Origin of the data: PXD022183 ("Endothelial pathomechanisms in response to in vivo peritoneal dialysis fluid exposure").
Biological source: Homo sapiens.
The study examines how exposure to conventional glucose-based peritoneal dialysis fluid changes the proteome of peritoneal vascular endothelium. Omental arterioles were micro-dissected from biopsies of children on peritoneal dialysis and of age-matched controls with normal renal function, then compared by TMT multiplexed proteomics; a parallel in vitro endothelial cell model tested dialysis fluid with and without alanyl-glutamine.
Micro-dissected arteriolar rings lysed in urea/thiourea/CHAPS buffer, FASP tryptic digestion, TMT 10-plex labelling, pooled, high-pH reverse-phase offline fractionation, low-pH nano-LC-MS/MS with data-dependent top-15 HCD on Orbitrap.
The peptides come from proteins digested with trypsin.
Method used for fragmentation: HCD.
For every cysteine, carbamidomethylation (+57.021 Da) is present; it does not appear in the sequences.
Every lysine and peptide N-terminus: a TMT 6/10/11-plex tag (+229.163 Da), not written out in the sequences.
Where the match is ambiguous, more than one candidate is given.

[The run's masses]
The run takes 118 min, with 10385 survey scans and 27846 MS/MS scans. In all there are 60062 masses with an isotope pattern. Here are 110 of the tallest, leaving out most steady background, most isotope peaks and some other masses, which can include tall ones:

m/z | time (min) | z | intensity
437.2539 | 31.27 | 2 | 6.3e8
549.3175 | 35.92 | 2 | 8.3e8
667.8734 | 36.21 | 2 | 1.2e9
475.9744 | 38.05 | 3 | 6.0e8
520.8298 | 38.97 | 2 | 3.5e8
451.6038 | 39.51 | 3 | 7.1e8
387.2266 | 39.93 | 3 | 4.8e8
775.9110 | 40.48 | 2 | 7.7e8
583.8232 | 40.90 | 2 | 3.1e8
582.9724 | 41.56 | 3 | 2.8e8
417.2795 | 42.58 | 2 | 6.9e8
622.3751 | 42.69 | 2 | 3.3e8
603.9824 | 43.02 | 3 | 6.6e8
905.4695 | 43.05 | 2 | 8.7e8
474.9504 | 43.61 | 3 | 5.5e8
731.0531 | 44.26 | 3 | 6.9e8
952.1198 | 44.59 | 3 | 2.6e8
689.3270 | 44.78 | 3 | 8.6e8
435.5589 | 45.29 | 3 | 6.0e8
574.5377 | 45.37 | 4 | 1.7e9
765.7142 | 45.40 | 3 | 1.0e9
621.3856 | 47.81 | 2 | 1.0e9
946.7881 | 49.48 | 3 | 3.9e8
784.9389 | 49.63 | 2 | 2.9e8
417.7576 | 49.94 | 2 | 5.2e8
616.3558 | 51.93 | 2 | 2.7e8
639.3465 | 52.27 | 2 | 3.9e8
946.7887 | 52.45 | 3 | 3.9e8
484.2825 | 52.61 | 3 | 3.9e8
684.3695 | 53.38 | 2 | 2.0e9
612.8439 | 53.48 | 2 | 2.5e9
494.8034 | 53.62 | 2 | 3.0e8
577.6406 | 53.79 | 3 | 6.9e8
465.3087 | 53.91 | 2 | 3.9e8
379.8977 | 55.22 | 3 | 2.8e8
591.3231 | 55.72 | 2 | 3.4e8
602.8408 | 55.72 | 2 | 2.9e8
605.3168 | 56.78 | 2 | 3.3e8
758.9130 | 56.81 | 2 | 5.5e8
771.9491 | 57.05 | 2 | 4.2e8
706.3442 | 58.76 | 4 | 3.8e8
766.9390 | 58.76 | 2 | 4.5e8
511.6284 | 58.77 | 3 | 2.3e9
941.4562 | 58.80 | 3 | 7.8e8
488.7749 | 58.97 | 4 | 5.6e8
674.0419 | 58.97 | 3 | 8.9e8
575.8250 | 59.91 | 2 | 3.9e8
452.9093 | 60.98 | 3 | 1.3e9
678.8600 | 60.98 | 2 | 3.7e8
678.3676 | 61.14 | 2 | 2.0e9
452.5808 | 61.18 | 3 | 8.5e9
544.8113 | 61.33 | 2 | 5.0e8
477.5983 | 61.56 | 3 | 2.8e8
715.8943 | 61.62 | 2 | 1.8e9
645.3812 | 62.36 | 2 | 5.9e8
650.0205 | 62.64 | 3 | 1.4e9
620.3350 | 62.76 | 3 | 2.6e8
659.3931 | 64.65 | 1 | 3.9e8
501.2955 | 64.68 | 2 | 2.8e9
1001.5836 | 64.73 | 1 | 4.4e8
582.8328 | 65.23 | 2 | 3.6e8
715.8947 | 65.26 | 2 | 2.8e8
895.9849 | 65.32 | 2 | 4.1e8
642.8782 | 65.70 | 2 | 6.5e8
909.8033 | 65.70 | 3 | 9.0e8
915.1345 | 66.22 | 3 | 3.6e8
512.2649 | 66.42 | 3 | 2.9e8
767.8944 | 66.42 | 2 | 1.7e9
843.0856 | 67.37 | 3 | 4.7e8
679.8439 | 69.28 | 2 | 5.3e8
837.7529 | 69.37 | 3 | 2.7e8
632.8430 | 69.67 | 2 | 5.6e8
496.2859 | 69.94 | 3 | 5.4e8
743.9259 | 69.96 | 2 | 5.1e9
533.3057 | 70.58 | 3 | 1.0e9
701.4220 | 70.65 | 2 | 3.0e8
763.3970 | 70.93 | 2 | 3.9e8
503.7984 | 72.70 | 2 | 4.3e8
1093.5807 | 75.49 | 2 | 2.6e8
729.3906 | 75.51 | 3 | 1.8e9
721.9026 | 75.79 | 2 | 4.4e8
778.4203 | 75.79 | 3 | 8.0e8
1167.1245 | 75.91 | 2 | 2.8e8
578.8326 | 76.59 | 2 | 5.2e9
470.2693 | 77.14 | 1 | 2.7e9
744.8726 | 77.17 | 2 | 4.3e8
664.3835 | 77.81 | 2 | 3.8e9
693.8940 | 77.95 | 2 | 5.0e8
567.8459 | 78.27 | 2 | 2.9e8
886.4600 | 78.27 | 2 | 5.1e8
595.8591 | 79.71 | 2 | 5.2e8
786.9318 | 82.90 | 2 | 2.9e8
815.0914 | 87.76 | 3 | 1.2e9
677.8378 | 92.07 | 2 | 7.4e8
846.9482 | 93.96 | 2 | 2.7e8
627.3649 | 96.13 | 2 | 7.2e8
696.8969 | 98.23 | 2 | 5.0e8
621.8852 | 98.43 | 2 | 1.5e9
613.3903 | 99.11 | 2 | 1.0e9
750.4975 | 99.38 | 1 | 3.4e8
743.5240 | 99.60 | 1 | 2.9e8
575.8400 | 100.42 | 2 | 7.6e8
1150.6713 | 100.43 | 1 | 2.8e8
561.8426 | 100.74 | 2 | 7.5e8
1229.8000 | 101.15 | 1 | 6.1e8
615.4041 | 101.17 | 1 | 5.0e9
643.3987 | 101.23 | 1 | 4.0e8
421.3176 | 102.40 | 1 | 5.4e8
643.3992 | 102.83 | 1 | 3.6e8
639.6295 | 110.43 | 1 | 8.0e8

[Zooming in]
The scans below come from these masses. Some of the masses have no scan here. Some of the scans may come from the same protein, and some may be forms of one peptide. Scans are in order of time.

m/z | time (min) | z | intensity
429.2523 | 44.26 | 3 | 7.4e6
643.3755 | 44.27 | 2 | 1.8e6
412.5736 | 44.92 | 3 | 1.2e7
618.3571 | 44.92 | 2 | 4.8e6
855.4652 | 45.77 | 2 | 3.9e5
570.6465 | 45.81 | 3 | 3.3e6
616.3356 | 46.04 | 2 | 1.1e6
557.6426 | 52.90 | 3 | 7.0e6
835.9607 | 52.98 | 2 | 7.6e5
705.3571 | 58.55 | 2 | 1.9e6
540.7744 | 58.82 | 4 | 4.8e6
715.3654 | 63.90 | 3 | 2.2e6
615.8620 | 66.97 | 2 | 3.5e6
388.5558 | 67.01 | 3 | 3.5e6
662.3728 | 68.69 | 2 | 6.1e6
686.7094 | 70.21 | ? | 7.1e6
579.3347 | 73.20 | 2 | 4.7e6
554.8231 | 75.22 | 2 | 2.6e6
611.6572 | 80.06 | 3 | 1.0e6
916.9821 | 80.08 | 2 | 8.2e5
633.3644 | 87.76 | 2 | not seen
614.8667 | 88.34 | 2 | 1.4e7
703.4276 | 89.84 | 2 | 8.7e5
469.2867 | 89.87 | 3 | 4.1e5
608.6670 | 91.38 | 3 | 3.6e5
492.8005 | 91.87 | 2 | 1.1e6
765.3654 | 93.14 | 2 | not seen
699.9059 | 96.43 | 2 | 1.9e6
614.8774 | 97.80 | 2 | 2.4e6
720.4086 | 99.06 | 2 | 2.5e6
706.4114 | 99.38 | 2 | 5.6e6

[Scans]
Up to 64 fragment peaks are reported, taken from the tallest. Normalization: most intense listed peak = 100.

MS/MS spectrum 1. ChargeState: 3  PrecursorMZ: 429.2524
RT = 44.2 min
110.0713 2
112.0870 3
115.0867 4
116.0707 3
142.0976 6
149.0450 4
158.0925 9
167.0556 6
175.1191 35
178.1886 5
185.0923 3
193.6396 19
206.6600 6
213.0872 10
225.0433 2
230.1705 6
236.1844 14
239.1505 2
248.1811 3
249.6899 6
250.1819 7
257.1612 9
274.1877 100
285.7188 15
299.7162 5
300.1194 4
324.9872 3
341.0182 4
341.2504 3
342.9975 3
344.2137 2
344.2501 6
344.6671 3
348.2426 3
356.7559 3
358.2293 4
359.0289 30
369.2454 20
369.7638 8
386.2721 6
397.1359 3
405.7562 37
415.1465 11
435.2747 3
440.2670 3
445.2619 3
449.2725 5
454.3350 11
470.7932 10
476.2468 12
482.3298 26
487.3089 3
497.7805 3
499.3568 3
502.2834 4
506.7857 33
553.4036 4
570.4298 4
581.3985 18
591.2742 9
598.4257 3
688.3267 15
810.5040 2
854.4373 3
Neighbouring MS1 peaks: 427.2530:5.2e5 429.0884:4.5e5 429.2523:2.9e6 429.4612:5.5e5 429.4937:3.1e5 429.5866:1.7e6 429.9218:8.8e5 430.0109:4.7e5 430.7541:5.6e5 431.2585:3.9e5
Annotation:
- 175.1191: y1
- 274.1877: y2
- 476.2468: y4
- 591.2742: y5
- 688.3267: y6
- 344.6671: y6(2+)
- 386.2721: b1
- 193.6396: b1(2+)
- 499.3568: b2
- 250.1819: b2(2+)
- 598.4257: b3
- 299.7162: b3(2+)
- 348.2426: b4(2+)
- 810.5040: b5
- 405.7562: b5(2+)
- 449.2725: b6(2+)
- 506.7857: b7(2+)
- 158.0925: y1-17
- 257.1612: y2-17
- 482.3298: b2-17
- 581.3985: b3-17
- 440.2670: b6-18(2+)
- 497.7805: b7-18(2+)
- 570.4298: a3
- 185.0923: int(PD-28)
- 213.0872: int(PD)
- 300.1194: int(PDS)
- 415.1465: int(PDSD)
- 112.0870: imm. R-17
- 230.1705: cleaved tag
Interpretation: RLVPDSDVR
Posterior probability: 99%
Source protein: Hexokinase-1 (HK1, P19367)

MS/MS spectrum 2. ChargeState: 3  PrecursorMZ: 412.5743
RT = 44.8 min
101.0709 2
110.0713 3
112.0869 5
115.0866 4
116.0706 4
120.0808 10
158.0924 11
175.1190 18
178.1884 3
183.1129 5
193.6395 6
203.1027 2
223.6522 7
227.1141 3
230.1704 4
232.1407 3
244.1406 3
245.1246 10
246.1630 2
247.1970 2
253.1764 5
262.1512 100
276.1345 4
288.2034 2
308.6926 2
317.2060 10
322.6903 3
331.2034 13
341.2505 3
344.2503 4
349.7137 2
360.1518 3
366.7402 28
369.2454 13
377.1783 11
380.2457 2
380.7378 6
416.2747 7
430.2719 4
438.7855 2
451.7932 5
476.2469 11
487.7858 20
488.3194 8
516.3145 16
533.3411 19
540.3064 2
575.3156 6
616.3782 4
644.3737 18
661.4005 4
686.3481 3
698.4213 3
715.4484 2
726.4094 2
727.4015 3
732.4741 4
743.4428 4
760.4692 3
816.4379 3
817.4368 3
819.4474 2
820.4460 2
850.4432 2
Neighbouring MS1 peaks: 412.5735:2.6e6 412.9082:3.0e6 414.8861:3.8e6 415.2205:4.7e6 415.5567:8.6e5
Annotation:
- 175.1190: y1
- 262.1512: y2
- 377.1783: y3
- 476.2469: y4
- 575.3156: y5
- 850.4432: y7
- 193.6395: b1(2+)
- 533.3411: b2
- 661.4005: b3
- 331.2034: b3(2+)
- 760.4692: b4
- 380.7378: b4(2+)
- 430.2719: b5(2+)
- 487.7858: b6(2+)
- 158.0924: y1-17
- 244.1406: y2-18
- 245.1246: y2-17
- 360.1518: y3-17
- 686.3481: y6-17
- 516.3145: b2-17
- 644.3737: b3-17
- 322.6903: b3-17(2+)
- 743.4428: b4-17
- 732.4741: a4
- 276.1345: int(FQ)
- 101.0709: imm. Q
- 112.0869: imm. R-17
- 120.0808: imm. F
- 230.1704: cleaved tag
Interpretation: RFQVVDSR
Posterior probability: 99%
Source protein: 3-mercaptopyruvate sulfurtransferase (MPST, P25325)

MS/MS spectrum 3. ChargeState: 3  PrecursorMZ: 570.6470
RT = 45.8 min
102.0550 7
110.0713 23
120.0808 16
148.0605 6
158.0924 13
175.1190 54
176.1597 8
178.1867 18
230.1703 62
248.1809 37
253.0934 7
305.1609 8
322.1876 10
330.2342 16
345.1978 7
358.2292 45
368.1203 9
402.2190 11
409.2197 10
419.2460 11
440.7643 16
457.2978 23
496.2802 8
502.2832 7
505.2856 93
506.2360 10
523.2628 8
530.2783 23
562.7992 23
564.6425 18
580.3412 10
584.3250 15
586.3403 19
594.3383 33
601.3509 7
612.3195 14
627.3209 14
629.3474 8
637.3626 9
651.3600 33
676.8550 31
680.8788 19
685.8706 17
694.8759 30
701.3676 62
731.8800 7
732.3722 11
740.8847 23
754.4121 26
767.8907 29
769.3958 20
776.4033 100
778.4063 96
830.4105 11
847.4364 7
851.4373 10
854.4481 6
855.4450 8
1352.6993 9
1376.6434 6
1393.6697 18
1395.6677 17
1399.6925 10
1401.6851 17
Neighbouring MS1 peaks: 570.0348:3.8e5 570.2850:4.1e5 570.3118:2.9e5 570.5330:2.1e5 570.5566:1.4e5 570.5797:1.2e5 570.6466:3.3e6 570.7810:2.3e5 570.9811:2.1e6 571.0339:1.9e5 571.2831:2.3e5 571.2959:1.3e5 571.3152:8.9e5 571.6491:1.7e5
Annotation:
- 175.1190: y1
- 322.1876: y2
- 409.2197: y3
- 523.2628: y4
- 440.7643: y5(2+)
- 505.2856: y6(2+)
- 562.7992: y7(2+)
- 627.3209: y8(2+)
- 1352.6993: y9
- 676.8550: y9(2+)
- 358.2292: b1
- 457.2978: b2
- 586.3403: b3
- 701.3676: b4
- 830.4105: b5
- 594.3383: b6(2+)
- 651.3600: b7(2+)
- 694.8759: b8(2+)
- 158.0924: y1-17
- 305.1609: y2-17
- 506.2360: y4-17
- 496.2802: y6-18(2+)
- 685.8706: b8-18(2+)
- 330.2342: a1
- 564.6425: precursor-18(3+)
- 601.3509: int(EKN)
- 102.0550: imm. E
- 120.0808: imm. F
- 230.1703: cleaved tag
Interpretation: QVEDEKNSFR
Posterior probability: 99%
Source protein: Myosin-9 (MYH9, P35579)

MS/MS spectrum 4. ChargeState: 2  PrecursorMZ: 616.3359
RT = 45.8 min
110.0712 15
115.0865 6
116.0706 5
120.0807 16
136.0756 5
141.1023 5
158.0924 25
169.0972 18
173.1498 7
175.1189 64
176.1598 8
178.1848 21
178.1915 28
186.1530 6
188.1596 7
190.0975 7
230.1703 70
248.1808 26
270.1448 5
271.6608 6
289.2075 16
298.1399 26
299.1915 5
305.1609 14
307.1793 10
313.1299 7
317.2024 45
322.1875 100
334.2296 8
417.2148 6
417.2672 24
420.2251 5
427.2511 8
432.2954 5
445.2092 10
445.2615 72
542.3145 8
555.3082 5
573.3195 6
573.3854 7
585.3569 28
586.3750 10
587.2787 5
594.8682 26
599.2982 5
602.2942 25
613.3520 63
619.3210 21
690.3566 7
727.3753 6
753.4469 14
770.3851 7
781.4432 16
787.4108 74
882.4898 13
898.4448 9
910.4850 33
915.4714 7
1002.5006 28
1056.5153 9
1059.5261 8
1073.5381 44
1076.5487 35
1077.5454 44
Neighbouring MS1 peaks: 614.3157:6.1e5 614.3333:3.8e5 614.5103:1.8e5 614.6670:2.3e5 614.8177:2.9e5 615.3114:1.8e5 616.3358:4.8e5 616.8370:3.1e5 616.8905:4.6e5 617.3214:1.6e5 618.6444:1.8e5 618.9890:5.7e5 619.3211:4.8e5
Annotation:
- 175.1189: y1
- 322.1875: y2
- 619.3210: y5
- 690.3566: y6
- 787.4108: y7
- 915.4714: y8
- 317.2024: b1
- 445.2615: b2
- 542.3145: b3
- 613.3520: b4
- 781.4432: b6
- 910.4850: b7
- 158.0924: y1-17
- 305.1609: y2-17
- 602.2942: y5-17
- 770.3851: y7-17
- 898.4448: y8-17
- 427.2511: b2-18
- 289.2075: a1
- 417.2672: a2
- 585.3569: a4
- 753.4469: a6
- 882.4898: a7
- 141.1023: int(PA-28)
- 169.0972: int(PA)
- 298.1399: int(PAE)
- 445.2092: int(PAEF)
- 120.0807: imm. F
- 230.1703: cleaved tag
Interpretation: SQPAPAEFR
Posterior probability: 99%
Source protein: 3-mercaptopyruvate sulfurtransferase (MPST, P25325)

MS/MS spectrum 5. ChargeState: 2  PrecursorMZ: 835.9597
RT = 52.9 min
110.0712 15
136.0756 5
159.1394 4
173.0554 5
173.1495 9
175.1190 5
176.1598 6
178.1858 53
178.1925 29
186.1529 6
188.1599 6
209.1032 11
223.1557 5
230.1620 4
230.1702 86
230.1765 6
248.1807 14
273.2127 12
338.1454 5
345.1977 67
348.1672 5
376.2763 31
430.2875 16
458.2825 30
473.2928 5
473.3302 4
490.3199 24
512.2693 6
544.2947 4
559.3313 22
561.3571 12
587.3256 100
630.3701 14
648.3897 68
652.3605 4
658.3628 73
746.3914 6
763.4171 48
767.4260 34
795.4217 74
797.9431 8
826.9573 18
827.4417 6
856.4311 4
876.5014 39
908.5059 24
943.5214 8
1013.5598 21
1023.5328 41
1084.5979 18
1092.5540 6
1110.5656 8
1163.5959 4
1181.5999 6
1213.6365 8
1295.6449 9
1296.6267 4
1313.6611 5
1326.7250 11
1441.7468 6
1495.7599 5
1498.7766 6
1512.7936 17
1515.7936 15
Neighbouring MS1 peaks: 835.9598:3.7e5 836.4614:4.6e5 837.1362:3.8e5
Annotation:
- 376.2763: y1
- 490.3199: y2
- 561.3571: y3
- 648.3897: y4
- 763.4171: y5
- 876.5014: y6
- 1013.5598: y7
- 1084.5979: y8
- 1213.6365: y9
- 1326.7250: y10
- 345.1977: b1
- 458.2825: b2
- 587.3256: b3
- 658.3628: b4
- 795.4217: b5
- 908.5059: b6
- 1023.5328: b7
- 512.2693: b7(2+)
- 1110.5656: b8
- 1181.5999: b9
- 1295.6449: b10
- 473.2928: y2-17
- 746.3914: y5-17
- 1092.5540: b8-18
- 1163.5959: b9-18
- 430.2875: a2
- 559.3313: a3
- 630.3701: a4
- 767.4260: a5
- 826.9573: precursor-18(2+)
- 827.4417: precursor-17(2+)
- 209.1032: int(AH)
- 338.1454: int(EAH)
- 110.0712: imm. H
- 230.1702: cleaved tag
Interpretation: DLEAHIDSANK
Posterior probability: 99%
Source protein: Myosin-9 (MYH9, P35579)

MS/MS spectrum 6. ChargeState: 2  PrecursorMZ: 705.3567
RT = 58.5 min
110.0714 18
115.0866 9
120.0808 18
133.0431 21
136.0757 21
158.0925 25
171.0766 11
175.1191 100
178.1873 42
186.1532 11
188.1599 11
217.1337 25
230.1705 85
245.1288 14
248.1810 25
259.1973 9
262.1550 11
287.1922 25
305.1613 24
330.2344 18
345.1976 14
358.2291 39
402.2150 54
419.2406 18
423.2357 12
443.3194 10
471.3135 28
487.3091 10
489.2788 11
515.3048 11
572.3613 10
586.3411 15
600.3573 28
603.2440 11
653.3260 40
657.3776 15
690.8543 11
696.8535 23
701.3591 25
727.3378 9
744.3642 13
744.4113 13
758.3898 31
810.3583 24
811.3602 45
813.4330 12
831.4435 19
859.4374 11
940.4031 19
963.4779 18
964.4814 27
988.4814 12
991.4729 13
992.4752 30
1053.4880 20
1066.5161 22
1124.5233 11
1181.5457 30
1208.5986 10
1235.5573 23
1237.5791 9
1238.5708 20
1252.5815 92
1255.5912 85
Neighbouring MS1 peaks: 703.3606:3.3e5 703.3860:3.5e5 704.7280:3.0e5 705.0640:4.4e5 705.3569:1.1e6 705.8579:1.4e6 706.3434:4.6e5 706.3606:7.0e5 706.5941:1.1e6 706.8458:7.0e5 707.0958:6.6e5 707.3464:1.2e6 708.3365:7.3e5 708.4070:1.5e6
Annotation:
- 175.1191: y1
- 419.2406: y3
- 810.3583: y7
- 287.1922: b1
- 358.2291: b2
- 471.3135: b3
- 600.3573: b4
- 657.3776: b5
- 744.4113: b6
- 831.4435: b7
- 991.4729: b8
- 158.0925: y1-17
- 305.1613: y2-17
- 402.2150: y3-17
- 813.4330: b7-18
- 259.1973: a1
- 330.2344: a2
- 443.3194: a3
- 572.3613: a4
- 963.4779: a8
- 120.0808: imm. F
- 133.0431: imm. C(cam)
- 230.1705: cleaved tag
Interpretation: GALEGSSCPFR
Posterior probability: 99%
Source protein: Heme oxygenase 2 (HMOX2, P30519)

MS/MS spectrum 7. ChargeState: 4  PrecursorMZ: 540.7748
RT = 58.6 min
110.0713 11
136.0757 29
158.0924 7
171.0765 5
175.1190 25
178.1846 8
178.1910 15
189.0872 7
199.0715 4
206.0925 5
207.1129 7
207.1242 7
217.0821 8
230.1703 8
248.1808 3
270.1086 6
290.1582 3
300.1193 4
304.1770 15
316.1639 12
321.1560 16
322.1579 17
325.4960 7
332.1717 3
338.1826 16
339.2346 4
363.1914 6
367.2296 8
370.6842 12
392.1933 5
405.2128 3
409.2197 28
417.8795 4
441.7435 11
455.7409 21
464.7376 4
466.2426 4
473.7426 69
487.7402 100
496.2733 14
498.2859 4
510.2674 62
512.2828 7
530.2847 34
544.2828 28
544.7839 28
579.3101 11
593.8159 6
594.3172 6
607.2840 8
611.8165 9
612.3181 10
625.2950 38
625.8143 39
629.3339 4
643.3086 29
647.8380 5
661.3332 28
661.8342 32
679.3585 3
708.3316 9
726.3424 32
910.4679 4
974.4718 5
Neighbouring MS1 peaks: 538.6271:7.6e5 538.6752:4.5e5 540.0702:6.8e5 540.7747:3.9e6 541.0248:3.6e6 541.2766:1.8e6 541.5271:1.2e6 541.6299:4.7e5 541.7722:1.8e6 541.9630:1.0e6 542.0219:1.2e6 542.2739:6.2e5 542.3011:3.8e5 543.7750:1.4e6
Annotation:
- 175.1190: y1
- 338.1826: y2
- 409.2197: y3
- 510.2674: y4
- 625.2950: y5
- 726.3424: y6
- 910.4679: y8
- 455.7409: y8(2+)
- 593.8159: y10(2+)
- 367.2296: b1
- 496.2733: b2
- 643.3086: b3
- 322.1579: b3(2+)
- 370.6842: b4(2+)
- 974.4718: b6
- 487.7402: b6(2+)
- 325.4960: b6(3+)
- 544.2828: b7(2+)
- 363.1914: b7(3+)
- 625.8143: b8(2+)
- 661.3332: b9(2+)
- 158.0924: y1-17
- 321.1560: y2-17
- 392.1933: y3-17
- 607.2840: y5-18
- 708.3316: y6-18
- 579.3101: b3-64
- 339.2346: a1
- 189.0872: int(TD-28)
- 199.0715: int(TD-18)
- 217.0821: int(TD)
- 332.1717: int(PPH)
- 679.3585: int(PPHIYA)
- 110.0713: imm. H
- 136.0757: imm. Y
- 230.1703: cleaved tag
- 544.7839: b7(2+) 13C
- 594.3172: y10(2+) 13C
- 661.8342: b9(2+) 13C
Interpretation: HEM[+15.9949]PPHIYAITDTAYR
Posterior probability: 99%
Source protein: Myosin-9 (MYH9, P35579)

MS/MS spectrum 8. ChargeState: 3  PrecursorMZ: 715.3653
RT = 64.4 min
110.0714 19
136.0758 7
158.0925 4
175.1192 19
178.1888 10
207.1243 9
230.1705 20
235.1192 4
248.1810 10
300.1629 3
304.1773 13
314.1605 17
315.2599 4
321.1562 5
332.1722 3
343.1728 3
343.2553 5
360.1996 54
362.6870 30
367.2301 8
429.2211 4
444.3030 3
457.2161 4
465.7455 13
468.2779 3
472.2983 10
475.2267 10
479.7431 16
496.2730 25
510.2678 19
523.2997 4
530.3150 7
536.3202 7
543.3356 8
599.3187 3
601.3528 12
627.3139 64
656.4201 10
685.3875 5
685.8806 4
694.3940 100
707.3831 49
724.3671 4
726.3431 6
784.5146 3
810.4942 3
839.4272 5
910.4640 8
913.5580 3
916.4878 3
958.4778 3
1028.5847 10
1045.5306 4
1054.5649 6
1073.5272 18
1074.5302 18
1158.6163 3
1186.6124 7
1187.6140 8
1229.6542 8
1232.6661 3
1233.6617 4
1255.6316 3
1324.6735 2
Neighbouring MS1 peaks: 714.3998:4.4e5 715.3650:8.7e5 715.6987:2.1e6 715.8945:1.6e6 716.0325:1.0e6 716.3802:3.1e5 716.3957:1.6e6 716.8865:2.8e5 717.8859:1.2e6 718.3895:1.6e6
Relative to scan 7, the neutral mass is about 16.00 Da lighter. Recurring here: that scan's b1, b2, y1, y4, y6 and y8. Moved by the same mass, divided by the ion's charge: that scan's b3 to 627.3139, b3(2+) to 314.1605, b4(2+) to 362.6870, b6 to 958.4778, b6(2+) to 479.7431.
Annotation:
- 175.1192: y1
- 510.2678: y4
- 726.3431: y6
- 839.4272: y7
- 910.4640: y8
- 1073.5272: y9
- 1186.6124: y10
- 367.2301: b1
- 496.2730: b2
- 627.3139: b3
- 314.1605: b3(2+)
- 724.3671: b4
- 362.6870: b4(2+)
- 958.4778: b6
- 479.7431: b6(2+)
- 158.0925: y1-17
- 321.1562: y2-17
- 468.2779: a2
- 599.3187: a3
- 332.1722: int(PPH)
- 110.0714: imm. H
- 136.0758: imm. Y
- 230.1705: cleaved tag
- 1074.5302: y9 13C
- 1187.6140: y10 13C
Interpretation: HEMPPHIYAITDTAYR
Posterior probability: 99%
Source protein: Myosin-9 (MYH9, P35579)

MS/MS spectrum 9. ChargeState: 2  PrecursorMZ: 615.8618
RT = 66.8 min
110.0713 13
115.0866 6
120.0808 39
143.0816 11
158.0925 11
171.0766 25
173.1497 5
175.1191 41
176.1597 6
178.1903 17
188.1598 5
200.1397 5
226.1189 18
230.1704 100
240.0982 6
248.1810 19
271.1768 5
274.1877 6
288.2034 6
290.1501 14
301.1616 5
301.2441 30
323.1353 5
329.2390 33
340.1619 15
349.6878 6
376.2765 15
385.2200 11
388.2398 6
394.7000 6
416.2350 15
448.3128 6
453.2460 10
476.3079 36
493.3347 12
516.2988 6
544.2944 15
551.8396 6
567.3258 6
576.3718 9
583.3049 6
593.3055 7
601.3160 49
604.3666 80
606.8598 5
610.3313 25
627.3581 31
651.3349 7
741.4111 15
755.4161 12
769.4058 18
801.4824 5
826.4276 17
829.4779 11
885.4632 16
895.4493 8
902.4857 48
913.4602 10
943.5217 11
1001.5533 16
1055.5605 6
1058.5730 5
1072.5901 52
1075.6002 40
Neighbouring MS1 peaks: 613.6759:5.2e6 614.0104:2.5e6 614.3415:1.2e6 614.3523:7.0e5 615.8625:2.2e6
Annotation:
- 175.1191: y1
- 288.2034: y2
- 627.3581: y5
- 755.4161: y6
- 902.4857: y7
- 329.2390: b1
- 476.3079: b2
- 604.3666: b3
- 829.4779: b5
- 943.5217: b6
- 158.0925: y1-17
- 271.1768: y2-17
- 385.2200: y3-17
- 610.3313: y5-17
- 885.4632: y7-17
- 301.2441: a1
- 448.3128: a2
- 576.3718: a3
- 801.4824: a5
- 606.8598: precursor-18(2+)
- 226.1189: int(QP)
- 340.1619: int(PQN)
- 453.2460: int(PQNL)
- 120.0808: imm. F
- 230.1704: cleaved tag
Interpretation: VFQPQNLR
Posterior probability: 99%
Source protein: Probable proline--tRNA ligase, mitochondrial (PARS2, Q7L3T8)

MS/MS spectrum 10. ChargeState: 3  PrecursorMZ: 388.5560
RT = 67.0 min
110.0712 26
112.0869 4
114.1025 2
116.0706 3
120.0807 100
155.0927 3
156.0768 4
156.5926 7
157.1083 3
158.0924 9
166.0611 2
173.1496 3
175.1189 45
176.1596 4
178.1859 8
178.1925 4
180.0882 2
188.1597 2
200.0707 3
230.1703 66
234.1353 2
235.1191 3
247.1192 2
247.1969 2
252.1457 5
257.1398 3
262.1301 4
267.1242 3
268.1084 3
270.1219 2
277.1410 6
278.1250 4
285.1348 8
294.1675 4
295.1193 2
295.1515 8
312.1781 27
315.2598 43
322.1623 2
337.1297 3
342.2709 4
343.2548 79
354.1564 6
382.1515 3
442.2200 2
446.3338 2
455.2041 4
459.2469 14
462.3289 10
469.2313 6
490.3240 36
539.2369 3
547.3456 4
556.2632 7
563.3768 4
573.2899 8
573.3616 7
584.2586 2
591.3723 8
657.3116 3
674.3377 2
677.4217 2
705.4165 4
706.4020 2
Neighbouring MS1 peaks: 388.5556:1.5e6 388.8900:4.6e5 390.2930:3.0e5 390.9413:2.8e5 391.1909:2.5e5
Annotation:
- 175.1189: y1
- 312.1781: y2
- 156.5926: y2(2+)
- 459.2469: y3
- 573.2899: y4
- 674.3377: y5
- 343.2548: b1
- 490.3240: b2
- 591.3723: b3
- 705.4165: b4
- 157.1083: y1-18
- 158.0924: y1-17
- 294.1675: y2-18
- 295.1515: y2-17
- 442.2200: y3-17
- 556.2632: y4-17
- 657.3116: y5-17
- 573.3616: b3-18
- 315.2598: a1
- 462.3289: a2
- 563.3768: a3
- 677.4217: a4
- 257.1398: int(FH-28)
- 285.1348: int(FH)
- 110.0712: imm. H
- 112.0869: imm. R-17
- 120.0807: imm. F
- 230.1703: cleaved tag
Interpretation: IFTNFHR
Posterior probability: 85%
Also possible: LFTNFHR, probability 15%
Source protein: Phosphatidylinositol transfer protein beta isoform (PITPNB, P48739) (or a close relative)

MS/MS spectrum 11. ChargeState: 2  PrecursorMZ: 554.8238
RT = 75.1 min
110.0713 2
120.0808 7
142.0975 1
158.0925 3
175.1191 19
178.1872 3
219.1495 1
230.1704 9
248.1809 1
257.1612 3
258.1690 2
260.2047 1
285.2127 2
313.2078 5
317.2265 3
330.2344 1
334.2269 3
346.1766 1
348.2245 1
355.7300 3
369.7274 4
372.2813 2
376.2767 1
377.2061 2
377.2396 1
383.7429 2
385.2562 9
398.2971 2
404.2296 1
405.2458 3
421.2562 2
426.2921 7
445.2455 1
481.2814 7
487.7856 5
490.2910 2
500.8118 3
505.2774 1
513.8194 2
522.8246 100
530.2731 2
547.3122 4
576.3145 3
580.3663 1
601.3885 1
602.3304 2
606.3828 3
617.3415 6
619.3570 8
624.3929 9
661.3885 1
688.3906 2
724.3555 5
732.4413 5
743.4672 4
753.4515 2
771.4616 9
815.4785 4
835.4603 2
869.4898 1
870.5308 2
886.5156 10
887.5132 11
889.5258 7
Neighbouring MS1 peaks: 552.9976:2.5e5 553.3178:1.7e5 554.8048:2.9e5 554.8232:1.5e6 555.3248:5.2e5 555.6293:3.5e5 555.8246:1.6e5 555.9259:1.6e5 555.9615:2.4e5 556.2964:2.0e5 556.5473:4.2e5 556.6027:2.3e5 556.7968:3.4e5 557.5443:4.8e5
Annotation:
- 175.1191: y1
- 421.2562: y3
- 619.3570: y5
- 732.4413: y6
- 377.2061: b1
- 490.2910: b2
- 688.3906: b4
- 835.4603: b5
- 158.0925: y1-17
- 257.1612: y2-17
- 404.2296: y3-17
- 505.2774: y4-17
- 602.3304: y5-17
- 426.2921: b2-64
- 624.3929: b4-64
- 771.4616: b5-64
- 870.5308: b6-64
- 522.8246: precursor-64(2+)
- 120.0808: imm. F
- 230.1704: cleaved tag
Interpretation: M[+15.9949]LPTFVR
Posterior probability: 99%
Source protein: Hexokinase-1 (HK1, P19367) (or a close relative)

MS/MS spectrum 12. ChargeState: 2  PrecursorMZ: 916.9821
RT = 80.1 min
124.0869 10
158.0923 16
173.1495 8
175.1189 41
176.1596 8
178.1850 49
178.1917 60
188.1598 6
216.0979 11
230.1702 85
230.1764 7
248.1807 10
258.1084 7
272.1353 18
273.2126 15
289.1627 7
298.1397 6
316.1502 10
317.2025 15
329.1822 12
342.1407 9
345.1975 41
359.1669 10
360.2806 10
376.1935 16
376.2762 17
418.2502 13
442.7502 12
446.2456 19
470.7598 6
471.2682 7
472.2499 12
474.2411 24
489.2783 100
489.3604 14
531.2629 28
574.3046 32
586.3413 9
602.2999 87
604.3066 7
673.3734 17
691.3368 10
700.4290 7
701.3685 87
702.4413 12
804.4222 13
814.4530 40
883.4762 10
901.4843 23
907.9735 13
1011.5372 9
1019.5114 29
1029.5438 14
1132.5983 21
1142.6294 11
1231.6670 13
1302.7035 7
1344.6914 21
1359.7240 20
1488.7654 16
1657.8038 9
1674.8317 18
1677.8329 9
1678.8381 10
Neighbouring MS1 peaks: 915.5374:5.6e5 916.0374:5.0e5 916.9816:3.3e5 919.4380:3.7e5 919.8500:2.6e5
Annotation:
- 175.1189: y1
- 289.1627: y2
- 376.1935: y3
- 489.2783: y4
- 604.3066: y5
- 691.3368: y6
- 804.4222: y7
- 1019.5114: y9
- 1132.5983: y10
- 1231.6670: y11
- 1302.7035: y12
- 1359.7240: y13
- 1488.7654: y14
- 345.1975: b1
- 474.2411: b2
- 531.2629: b3
- 602.2999: b4
- 701.3685: b5
- 814.4530: b6
- 901.4843: b7
- 1029.5438: b8
- 1142.6294: b9
- 1344.6914: b11
- 158.0923: y1-17
- 272.1353: y2-17
- 359.1669: y3-17
- 471.2682: y4-18
- 472.2499: y4-17
- 883.4762: b7-18
- 1011.5372: b8-18
- 317.2025: a1
- 446.2456: a2
- 574.3046: a4
- 673.3734: a5
- 907.9735: precursor-18(2+)
- 216.0979: int(SQ)
- 258.1084: int(EGA)
- 298.1397: int(ISD-18)
- 316.1502: int(ISD)
- 329.1822: int(ISQ)
- 230.1702: cleaved tag
Interpretation: DEGAVISQISDISNR
Posterior probability: 99%
Source protein: Transforming acidic coiled-coil-containing protein 1 (TACC1, O75410)

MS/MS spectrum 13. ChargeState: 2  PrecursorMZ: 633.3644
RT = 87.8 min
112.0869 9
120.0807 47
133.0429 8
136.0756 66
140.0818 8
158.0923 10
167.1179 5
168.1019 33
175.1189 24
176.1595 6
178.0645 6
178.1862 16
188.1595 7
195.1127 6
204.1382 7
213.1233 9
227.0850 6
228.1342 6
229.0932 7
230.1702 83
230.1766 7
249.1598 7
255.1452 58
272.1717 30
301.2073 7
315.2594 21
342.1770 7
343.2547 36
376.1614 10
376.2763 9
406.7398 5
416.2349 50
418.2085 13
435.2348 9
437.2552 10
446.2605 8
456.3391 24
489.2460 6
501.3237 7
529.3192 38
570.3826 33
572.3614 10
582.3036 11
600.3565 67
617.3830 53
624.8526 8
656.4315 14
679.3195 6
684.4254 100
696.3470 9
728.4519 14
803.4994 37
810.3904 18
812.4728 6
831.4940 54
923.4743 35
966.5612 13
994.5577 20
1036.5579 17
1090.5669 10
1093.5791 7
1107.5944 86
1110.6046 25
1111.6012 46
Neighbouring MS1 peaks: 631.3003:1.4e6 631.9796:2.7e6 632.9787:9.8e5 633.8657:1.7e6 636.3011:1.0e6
Annotation:
- 175.1189: y1
- 272.1717: y2
- 435.2348: y3
- 582.3036: y4
- 696.3470: y5
- 810.3904: y6
- 923.4743: y7
- 343.2547: b1
- 456.3391: b2
- 570.3826: b3
- 684.4254: b4
- 831.4940: b5
- 994.5577: b6
- 158.0923: y1-17
- 255.1452: y2-17
- 418.2085: y3-17
- 679.3195: y5-17
- 315.2594: a1
- 656.4315: a4
- 803.4994: a5
- 966.5612: a6
- 624.8526: precursor-17(2+)
- 228.1342: int(LN)
- 229.0932: int(NN)
- 342.1770: int(LNN)
- 376.1614: int(NNF)
- 489.2460: int(LNNF)
- 112.0869: imm. R-17
- 120.0807: imm. F
- 136.0756: imm. Y
- 230.1702: cleaved tag
Interpretation: LLNNFYPR
Posterior probability: 99%
Source protein: Immunoglobulin kappa light chain (P0DOX7) (or a close relative)

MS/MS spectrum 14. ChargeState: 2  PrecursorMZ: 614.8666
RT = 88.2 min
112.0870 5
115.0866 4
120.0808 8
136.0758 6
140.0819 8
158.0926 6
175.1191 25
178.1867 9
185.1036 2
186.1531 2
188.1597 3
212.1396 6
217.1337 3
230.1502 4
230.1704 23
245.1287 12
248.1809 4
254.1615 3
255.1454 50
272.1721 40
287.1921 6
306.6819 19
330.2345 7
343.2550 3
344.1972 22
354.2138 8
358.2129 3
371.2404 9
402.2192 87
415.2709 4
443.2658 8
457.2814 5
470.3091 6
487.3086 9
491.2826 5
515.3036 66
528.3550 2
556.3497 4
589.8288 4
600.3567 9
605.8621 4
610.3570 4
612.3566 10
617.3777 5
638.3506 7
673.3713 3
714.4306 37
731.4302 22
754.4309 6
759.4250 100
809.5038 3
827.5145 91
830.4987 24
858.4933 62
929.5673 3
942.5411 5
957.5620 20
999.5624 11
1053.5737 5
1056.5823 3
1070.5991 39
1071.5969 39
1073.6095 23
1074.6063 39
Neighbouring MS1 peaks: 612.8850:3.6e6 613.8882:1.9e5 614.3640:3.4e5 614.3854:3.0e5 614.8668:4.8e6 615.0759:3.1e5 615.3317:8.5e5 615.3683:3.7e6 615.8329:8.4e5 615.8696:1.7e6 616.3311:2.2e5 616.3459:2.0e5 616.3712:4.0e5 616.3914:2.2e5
Annotation:
- 175.1191: y1
- 272.1721: y2
- 371.2404: y3
- 470.3091: y4
- 617.3777: y5
- 714.4306: y6
- 827.5145: y7
- 942.5411: y8
- 287.1921: b1
- 402.2192: b2
- 515.3036: b3
- 612.3566: b4
- 759.4250: b5
- 858.4933: b6
- 957.5620: b7
- 158.0926: y1-17
- 254.1615: y2-18
- 255.1454: y2-17
- 354.2138: y3-17
- 600.3567: y5-17
- 487.3086: a3
- 731.4302: a5
- 830.4987: a6
- 929.5673: a7
- 605.8621: precursor-18(2+)
- 217.1337: int(PF-28)
- 245.1287: int(PF)
- 344.1972: int(PFV)
- 358.2129: int(LPF)
- 443.2658: int(PFVV)
- 457.2814: int(LPFV)
- 112.0870: imm. R-17
- 120.0808: imm. F
- 230.1704: cleaved tag
Interpretation: GDLPFVVPR
Posterior probability: 99%
Source protein: Myosin-9 (MYH9, P35579)

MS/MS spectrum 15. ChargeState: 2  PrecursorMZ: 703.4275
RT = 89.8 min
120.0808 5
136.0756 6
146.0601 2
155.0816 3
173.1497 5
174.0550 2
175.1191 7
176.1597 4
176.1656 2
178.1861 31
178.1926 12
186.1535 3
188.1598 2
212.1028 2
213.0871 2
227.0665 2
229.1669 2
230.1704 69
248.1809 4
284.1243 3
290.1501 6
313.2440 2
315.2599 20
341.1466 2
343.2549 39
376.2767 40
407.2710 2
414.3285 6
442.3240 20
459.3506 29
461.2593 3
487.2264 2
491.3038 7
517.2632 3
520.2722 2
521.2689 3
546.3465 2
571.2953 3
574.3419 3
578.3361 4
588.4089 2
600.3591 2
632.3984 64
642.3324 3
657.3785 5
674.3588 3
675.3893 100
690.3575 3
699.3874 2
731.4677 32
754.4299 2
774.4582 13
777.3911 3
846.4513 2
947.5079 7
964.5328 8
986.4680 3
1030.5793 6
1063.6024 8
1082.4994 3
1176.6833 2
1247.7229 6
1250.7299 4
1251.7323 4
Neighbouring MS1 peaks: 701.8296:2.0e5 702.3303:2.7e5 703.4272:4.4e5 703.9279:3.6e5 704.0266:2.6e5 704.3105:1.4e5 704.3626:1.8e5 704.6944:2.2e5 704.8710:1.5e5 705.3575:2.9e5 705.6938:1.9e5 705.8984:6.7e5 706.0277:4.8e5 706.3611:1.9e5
Annotation:
- 376.2767: y1
- 491.3038: y2
- 578.3361: y3
- 675.3893: y4
- 774.4582: y5
- 964.5328: y6
- 1063.6024: y7
- 343.2549: b1
- 442.3240: b2
- 632.3984: b3
- 731.4677: b4
- 1030.5793: b7
- 657.3785: y4-18
- 947.5079: y6-17
- 315.2599: a1
- 414.3285: a2
- 290.1501: int(VW[+3.9949])
- 230.1704: cleaved tag
Interpretation: LVW[+3.9949]VPSDK
Posterior probability: 90%
Source protein: Myosin-9 (MYH9, P35579)

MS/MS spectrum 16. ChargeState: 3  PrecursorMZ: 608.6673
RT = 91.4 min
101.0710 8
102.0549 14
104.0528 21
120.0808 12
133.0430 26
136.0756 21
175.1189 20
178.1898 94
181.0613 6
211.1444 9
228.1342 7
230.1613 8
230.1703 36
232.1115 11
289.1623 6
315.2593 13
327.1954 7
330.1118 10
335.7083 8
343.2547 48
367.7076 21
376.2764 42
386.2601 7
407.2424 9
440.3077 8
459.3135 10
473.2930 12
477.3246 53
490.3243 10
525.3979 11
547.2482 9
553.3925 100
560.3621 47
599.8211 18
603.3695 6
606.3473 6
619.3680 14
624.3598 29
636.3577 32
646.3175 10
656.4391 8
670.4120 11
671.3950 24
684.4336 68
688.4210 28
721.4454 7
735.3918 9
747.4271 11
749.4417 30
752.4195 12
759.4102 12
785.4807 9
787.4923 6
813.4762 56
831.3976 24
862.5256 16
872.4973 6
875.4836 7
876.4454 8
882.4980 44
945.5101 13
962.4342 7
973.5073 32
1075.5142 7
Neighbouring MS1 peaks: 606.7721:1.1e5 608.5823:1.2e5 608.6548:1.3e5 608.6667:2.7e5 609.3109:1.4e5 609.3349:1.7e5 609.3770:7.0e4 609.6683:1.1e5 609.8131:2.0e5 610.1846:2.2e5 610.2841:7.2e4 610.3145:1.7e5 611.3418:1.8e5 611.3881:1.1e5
Annotation:
- 376.2764: y1
- 477.3246: y2
- 624.3598: y3
- 752.4195: y4
- 343.2547: b1
- 440.3077: b2
- 553.3925: b3
- 684.4336: b4
- 813.4762: b5
- 973.5073: b6
- 459.3135: y2-18
- 230.1613: y2-18(2+)
- 560.3621: y3-64
- 606.3473: y3-18
- 688.4210: y4-64
- 735.3918: y4-17
- 367.7076: y4-18(2+)
- 787.4923: y5-64
- 315.2593: a1
- 525.3979: a3
- 656.4391: a4
- 785.4807: a5
- 945.5101: a6
- 211.1444: int(PL)
- 228.1342: int(VQ)
- 101.0710: imm. Q
- 102.0549: imm. E
- 104.0528: imm. M
- 133.0430: imm. C(cam)
- 230.1703: cleaved tag
Interpretation: LPLMECVQM[+15.9949]TK
Posterior probability: 99%
Source protein: ATP-dependent 6-phosphofructokinase, liver type (PFKL, P17858)

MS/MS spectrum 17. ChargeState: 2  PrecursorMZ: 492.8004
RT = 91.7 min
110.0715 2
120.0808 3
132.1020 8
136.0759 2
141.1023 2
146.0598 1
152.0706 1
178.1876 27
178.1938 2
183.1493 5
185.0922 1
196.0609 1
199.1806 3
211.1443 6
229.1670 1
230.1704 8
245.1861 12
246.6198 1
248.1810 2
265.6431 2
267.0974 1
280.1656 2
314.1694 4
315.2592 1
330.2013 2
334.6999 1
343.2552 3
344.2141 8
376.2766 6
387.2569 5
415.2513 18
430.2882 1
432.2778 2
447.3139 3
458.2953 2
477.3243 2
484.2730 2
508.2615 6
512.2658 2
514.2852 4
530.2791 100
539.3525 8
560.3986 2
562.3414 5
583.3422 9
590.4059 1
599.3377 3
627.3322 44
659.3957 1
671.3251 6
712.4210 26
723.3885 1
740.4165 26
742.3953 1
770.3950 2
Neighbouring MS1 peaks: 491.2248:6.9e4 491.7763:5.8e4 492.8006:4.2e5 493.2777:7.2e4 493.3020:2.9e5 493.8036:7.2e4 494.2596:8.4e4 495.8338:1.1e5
Annotation:
- 132.1020: y1
- 245.1861: y2
- 344.2141: b1
- 415.2513: b2
- 530.2791: b3
- 627.3322: b4
- 740.4165: b5
- 512.2658: b3-18
- 723.3885: b5-17
- 387.2569: a2
- 599.3377: a4
- 712.4210: a5
- 183.1493: int(PI-28)
- 211.1443: int(PI)
- 230.1704: cleaved tag
Interpretation: NADPILI
Posterior probability: 99%
Source protein: Coronin-1C (CORO1C, Q9ULV4)

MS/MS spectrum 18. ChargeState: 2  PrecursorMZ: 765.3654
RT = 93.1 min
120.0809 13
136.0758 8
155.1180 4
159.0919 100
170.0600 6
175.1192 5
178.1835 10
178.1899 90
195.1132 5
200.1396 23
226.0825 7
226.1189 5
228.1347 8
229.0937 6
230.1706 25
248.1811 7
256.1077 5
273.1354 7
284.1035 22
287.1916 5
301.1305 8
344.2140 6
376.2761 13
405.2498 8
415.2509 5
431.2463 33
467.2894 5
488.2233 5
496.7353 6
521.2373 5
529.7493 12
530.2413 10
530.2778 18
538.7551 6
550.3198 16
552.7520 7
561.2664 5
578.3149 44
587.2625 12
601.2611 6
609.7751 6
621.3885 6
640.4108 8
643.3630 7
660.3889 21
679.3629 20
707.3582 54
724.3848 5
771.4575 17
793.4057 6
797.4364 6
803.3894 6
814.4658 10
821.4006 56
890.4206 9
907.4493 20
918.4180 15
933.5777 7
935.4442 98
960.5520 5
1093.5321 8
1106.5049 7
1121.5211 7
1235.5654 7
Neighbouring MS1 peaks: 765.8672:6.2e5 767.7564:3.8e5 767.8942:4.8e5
Annotation:
- 287.1916: b1
- 344.2140: b2
- 431.2463: b3
- 578.3149: b4
- 707.3582: b5
- 821.4006: b6
- 935.4442: b7
- 1121.5211: b8
- 1235.5654: b9
- 803.3894: b6-18
- 918.4180: b7-17
- 550.3198: a4
- 679.3629: a5
- 793.4057: a6
- 907.4493: a7
- 1093.5321: a8
- 200.1396: int(NI-28)
- 228.1347: int(NI)
- 229.0937: int(NN)
- 273.1354: int(NW-28)
- 301.1305: int(NW)
- 120.0809: imm. F
- 136.0758: imm. Y
- 159.0919: imm. W
- 230.1706: cleaved tag
Interpretation: GGSFENNWNIY
Posterior probability: 99%
Source protein: ATP-dependent 6-phosphofructokinase, liver type (PFKL, P17858)

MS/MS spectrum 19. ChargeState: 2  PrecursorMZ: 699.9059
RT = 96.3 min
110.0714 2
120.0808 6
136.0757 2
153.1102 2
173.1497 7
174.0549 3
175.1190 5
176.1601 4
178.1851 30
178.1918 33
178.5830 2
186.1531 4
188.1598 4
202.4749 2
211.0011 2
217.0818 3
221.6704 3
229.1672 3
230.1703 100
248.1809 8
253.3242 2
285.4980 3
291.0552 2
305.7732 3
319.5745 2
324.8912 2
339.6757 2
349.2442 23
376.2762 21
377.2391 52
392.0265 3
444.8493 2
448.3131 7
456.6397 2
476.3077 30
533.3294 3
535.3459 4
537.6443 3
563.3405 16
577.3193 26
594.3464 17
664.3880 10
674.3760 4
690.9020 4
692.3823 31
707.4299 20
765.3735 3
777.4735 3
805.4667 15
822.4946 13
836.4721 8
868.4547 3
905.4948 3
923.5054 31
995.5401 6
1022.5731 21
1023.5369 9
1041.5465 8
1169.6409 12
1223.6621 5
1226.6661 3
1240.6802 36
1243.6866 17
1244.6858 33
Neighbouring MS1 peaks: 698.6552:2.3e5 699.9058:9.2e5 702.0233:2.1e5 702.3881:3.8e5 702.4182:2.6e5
Annotation:
- 376.2762: y1
- 594.3464: y2
- 707.4299: y3
- 836.4721: y4
- 923.5054: y5
- 1022.5731: y6
- 377.2391: b1
- 476.3077: b2
- 563.3405: b3
- 692.3823: b4
- 805.4667: b5
- 1023.5369: b6
- 577.3193: y2-17
- 905.4948: y5-18
- 674.3760: b4-18
- 349.2442: a1
- 448.3131: a2
- 535.3459: a3
- 664.3880: a4
- 777.4735: a5
- 995.5401: a6
- 690.9020: precursor-18(2+)
- 217.0818: int(SE)
- 120.0808: imm. F
- 230.1703: cleaved tag
Interpretation: FVSELW[+31.9898]K
Posterior probability: 90%
Source protein: Myosin-9 (MYH9, P35579)

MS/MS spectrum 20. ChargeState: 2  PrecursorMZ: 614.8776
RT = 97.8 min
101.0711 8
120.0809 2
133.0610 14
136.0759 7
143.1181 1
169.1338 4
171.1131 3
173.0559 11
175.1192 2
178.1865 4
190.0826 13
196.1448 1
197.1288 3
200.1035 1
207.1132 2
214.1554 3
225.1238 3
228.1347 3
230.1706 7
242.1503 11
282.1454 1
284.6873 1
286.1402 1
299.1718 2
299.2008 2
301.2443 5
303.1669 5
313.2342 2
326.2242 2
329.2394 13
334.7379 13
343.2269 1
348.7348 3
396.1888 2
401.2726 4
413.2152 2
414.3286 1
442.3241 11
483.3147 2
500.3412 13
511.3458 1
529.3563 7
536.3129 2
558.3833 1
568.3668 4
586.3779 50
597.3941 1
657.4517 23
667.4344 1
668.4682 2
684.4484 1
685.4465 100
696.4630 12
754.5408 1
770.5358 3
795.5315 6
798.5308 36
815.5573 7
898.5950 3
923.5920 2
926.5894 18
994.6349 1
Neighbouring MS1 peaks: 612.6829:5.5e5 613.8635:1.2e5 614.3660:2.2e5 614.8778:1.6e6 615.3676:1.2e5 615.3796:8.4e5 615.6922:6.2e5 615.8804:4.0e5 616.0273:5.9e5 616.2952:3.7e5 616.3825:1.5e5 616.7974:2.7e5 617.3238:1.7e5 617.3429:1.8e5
Annotation:
- 133.0610: y1
- 190.0826: y2
- 303.1669: y3
- 329.2394: b1
- 442.3241: b2
- 529.3563: b3
- 586.3779: b4
- 685.4465: b5
- 798.5308: b6
- 926.5894: b7
- 173.0559: y2-17
- 286.1402: y3-17
- 413.2152: y4-18
- 511.3458: b3-18
- 568.3668: b4-18
- 667.4344: b5-18
- 301.2443: a1
- 414.3286: a2
- 558.3833: a4
- 657.4517: a5
- 770.5358: a6
- 898.5950: a7
- 143.1181: int(LG-28)
- 171.1131: int(LG)
- 214.1554: int(LQ-28)
- 242.1503: int(LQ)
- 299.1718: int(QLG)
- 101.0711: imm. Q
- 230.1706: cleaved tag
Interpretation: VISGVLQLGN
Posterior probability: 99%
Source protein: Myosin-9 (MYH9, P35579)

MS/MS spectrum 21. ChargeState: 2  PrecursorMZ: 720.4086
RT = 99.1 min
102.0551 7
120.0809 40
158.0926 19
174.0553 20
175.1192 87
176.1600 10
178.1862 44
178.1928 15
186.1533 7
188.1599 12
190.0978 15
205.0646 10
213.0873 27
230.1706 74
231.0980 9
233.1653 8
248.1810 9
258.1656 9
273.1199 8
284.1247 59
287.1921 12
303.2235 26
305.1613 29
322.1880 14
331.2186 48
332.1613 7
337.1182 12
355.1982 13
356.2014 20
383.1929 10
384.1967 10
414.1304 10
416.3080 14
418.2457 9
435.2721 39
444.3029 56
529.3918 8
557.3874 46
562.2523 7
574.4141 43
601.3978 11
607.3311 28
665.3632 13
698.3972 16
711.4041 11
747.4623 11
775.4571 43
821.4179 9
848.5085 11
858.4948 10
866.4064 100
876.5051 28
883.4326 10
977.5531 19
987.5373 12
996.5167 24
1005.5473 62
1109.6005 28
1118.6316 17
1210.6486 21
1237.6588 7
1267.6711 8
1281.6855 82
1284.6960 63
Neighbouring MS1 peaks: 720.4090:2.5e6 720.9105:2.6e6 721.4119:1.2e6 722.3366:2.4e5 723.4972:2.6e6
Annotation:
- 175.1192: y1
- 322.1880: y2
- 435.2721: y3
- 665.3632: y5
- 883.4326: y6
- 996.5167: y7
- 1109.6005: y8
- 331.2186: b1
- 444.3029: b2
- 557.3874: b3
- 775.4571: b4
- 876.5051: b5
- 1005.5473: b6
- 1118.6316: b7
- 158.0926: y1-17
- 305.1613: y2-17
- 418.2457: y3-17
- 866.4064: y6-17
- 858.4948: b5-18
- 987.5373: b6-18
- 303.2235: a1
- 416.3080: a2
- 529.3918: a3
- 747.4623: a4
- 848.5085: a5
- 977.5531: a6
- 711.4041: precursor-18(2+)
- 213.0873: int(TE-18)
- 231.0980: int(TE)
- 332.1613: int(LW[+31.9898])
- 562.2523: int(LW[+31.9898]TE)
- 102.0551: imm. E
- 120.0809: imm. F
- 230.1706: cleaved tag
Interpretation: TLLW[+31.9898]TELFR
Posterior probability: 90%
Source protein: NADH dehydrogenase [ubiquinone] iron-sulfur protein 8, mitochondrial (NDUFS8, O00217)

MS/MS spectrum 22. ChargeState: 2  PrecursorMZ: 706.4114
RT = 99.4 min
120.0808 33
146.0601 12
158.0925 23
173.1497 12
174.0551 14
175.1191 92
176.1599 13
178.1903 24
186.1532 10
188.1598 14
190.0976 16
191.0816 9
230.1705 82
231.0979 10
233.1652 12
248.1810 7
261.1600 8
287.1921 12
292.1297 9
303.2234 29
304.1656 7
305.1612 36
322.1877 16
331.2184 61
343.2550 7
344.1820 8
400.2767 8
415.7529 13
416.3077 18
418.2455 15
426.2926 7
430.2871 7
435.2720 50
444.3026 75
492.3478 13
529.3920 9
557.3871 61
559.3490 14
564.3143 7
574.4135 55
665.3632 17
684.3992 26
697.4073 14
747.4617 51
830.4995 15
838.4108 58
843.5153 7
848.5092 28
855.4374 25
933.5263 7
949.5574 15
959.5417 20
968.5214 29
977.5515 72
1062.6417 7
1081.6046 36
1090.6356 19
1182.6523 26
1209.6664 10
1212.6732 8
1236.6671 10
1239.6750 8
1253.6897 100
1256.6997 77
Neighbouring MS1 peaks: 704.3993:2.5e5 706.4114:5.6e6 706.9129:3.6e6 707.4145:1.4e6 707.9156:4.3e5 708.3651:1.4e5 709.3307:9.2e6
Compared with scan 21, the neutral mass is about 27.99 Da lighter. Recurring here: scan 21's b1, b2, b3, y1, y2, y3 and y5. Shifted by that mass: that scan's b4 to 747.4617, b5 to 848.5092, b6 to 977.5515, b7 to 1090.6356, y6 to 855.4374.
Annotation:
- 175.1191: y1
- 322.1877: y2
- 435.2720: y3
- 564.3143: y4
- 665.3632: y5
- 855.4374: y6
- 968.5214: y7
- 1081.6046: y8
- 331.2184: b1
- 444.3026: b2
- 557.3871: b3
- 747.4617: b4
- 848.5092: b5
- 977.5515: b6
- 1090.6356: b7
- 158.0925: y1-17
- 305.1612: y2-17
- 418.2455: y3-17
- 838.4108: y6-17
- 426.2926: b2-18
- 830.4995: b5-18
- 959.5417: b6-18
- 303.2234: a1
- 416.3077: a2
- 529.3920: a3
- 949.5574: a6
- 1062.6417: a7
- 697.4073: precursor-18(2+)
- 231.0979: int(TE)
- 233.1652: int(LF-28)
- 261.1600: int(LF)
- 292.1297: int(W[+3.9949]T)
- 304.1656: int(LW[+3.9949])
- 344.1820: int(TEL)
- 120.0808: imm. F
- 230.1705: cleaved tag
Interpretation: TLLW[+3.9949]TELFR
Posterior probability: 90%
Source protein: NADH dehydrogenase [ubiquinone] iron-sulfur protein 8, mitochondrial (NDUFS8, O00217)

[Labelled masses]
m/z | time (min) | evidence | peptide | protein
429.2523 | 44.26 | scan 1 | RLVPDSDVR | HK1
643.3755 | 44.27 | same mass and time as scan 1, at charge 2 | RLVPDSDVR | HK1
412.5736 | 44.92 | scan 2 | RFQVVDSR | MPST
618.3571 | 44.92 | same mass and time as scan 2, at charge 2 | RFQVVDSR | MPST
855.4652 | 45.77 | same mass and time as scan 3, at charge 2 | QVEDEKNSFR | MYH9
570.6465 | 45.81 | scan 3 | QVEDEKNSFR | MYH9
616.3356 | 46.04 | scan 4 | SQPAPAEFR | MPST
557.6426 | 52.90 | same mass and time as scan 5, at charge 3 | DLEAHIDSANK | MYH9
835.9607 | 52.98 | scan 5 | DLEAHIDSANK | MYH9
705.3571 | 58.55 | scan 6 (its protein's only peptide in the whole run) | GALEGSSCPFR | HMOX2 (rests on one peptide)
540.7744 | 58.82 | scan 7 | HEM[+15.9949]PPHIYAITDTAYR | MYH9
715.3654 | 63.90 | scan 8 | HEMPPHIYAITDTAYR | MYH9
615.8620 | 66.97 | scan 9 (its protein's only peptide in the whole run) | VFQPQNLR | PARS2 (rests on one peptide)
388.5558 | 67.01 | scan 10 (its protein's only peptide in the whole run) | IFTNFHR | PITPNB (or a close relative) (rests on one peptide)
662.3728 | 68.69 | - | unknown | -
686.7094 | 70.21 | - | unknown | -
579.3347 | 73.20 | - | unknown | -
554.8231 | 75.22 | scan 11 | M[+15.9949]LPTFVR | HK1 (or a close relative)
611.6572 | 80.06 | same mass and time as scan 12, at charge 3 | DEGAVISQISDISNR | TACC1
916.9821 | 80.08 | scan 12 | DEGAVISQISDISNR | TACC1
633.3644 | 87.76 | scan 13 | LLNNFYPR | Immunoglobulin kappa light chain (P0DOX7) (or a close relative)
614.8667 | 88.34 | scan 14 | GDLPFVVPR | MYH9
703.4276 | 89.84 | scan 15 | LVW[+3.9949]VPSDK | MYH9
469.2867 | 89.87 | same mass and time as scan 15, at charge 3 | LVW[+3.9949]VPSDK | MYH9
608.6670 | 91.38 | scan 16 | LPLMECVQM[+15.9949]TK | PFKL
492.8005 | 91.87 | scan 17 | NADPILI | CORO1C
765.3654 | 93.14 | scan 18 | GGSFENNWNIY | PFKL
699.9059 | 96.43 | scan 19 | FVSELW[+31.9898]K | MYH9
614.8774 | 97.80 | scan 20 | VISGVLQLGN | MYH9
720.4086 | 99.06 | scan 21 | TLLW[+31.9898]TELFR | NDUFS8
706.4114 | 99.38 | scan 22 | TLLW[+3.9949]TELFR | NDUFS8

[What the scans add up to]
- Scans 1 and 11: 2 peptides of Hexokinase-1 (HK1, P19367). These scans cover residues 63-69 and 433-441 of its 917 residues. 1 of the peptides could also come from a close relative.
- Scans 2 and 4: 2 peptides of 3-mercaptopyruvate sulfurtransferase (MPST, P25325). These scans cover residues 147-155 and 177-184 of its 297 residues.
- Scans 3, 5, 7, 8, 14, 15, 19 and 20: 7 peptides of Myosin-9 (MYH9, P35579). These scans cover residues 31-38, 144-159, 342-351, 607-613, 1333-1342, 1621-1631 and 1924-1932 of its 1960 residues.
- Scans 16 and 18: 2 peptides of ATP-dependent 6-phosphofructokinase, liver type (PFKL, P17858). These scans cover residues 346-356 and 375-385 of its 780 residues.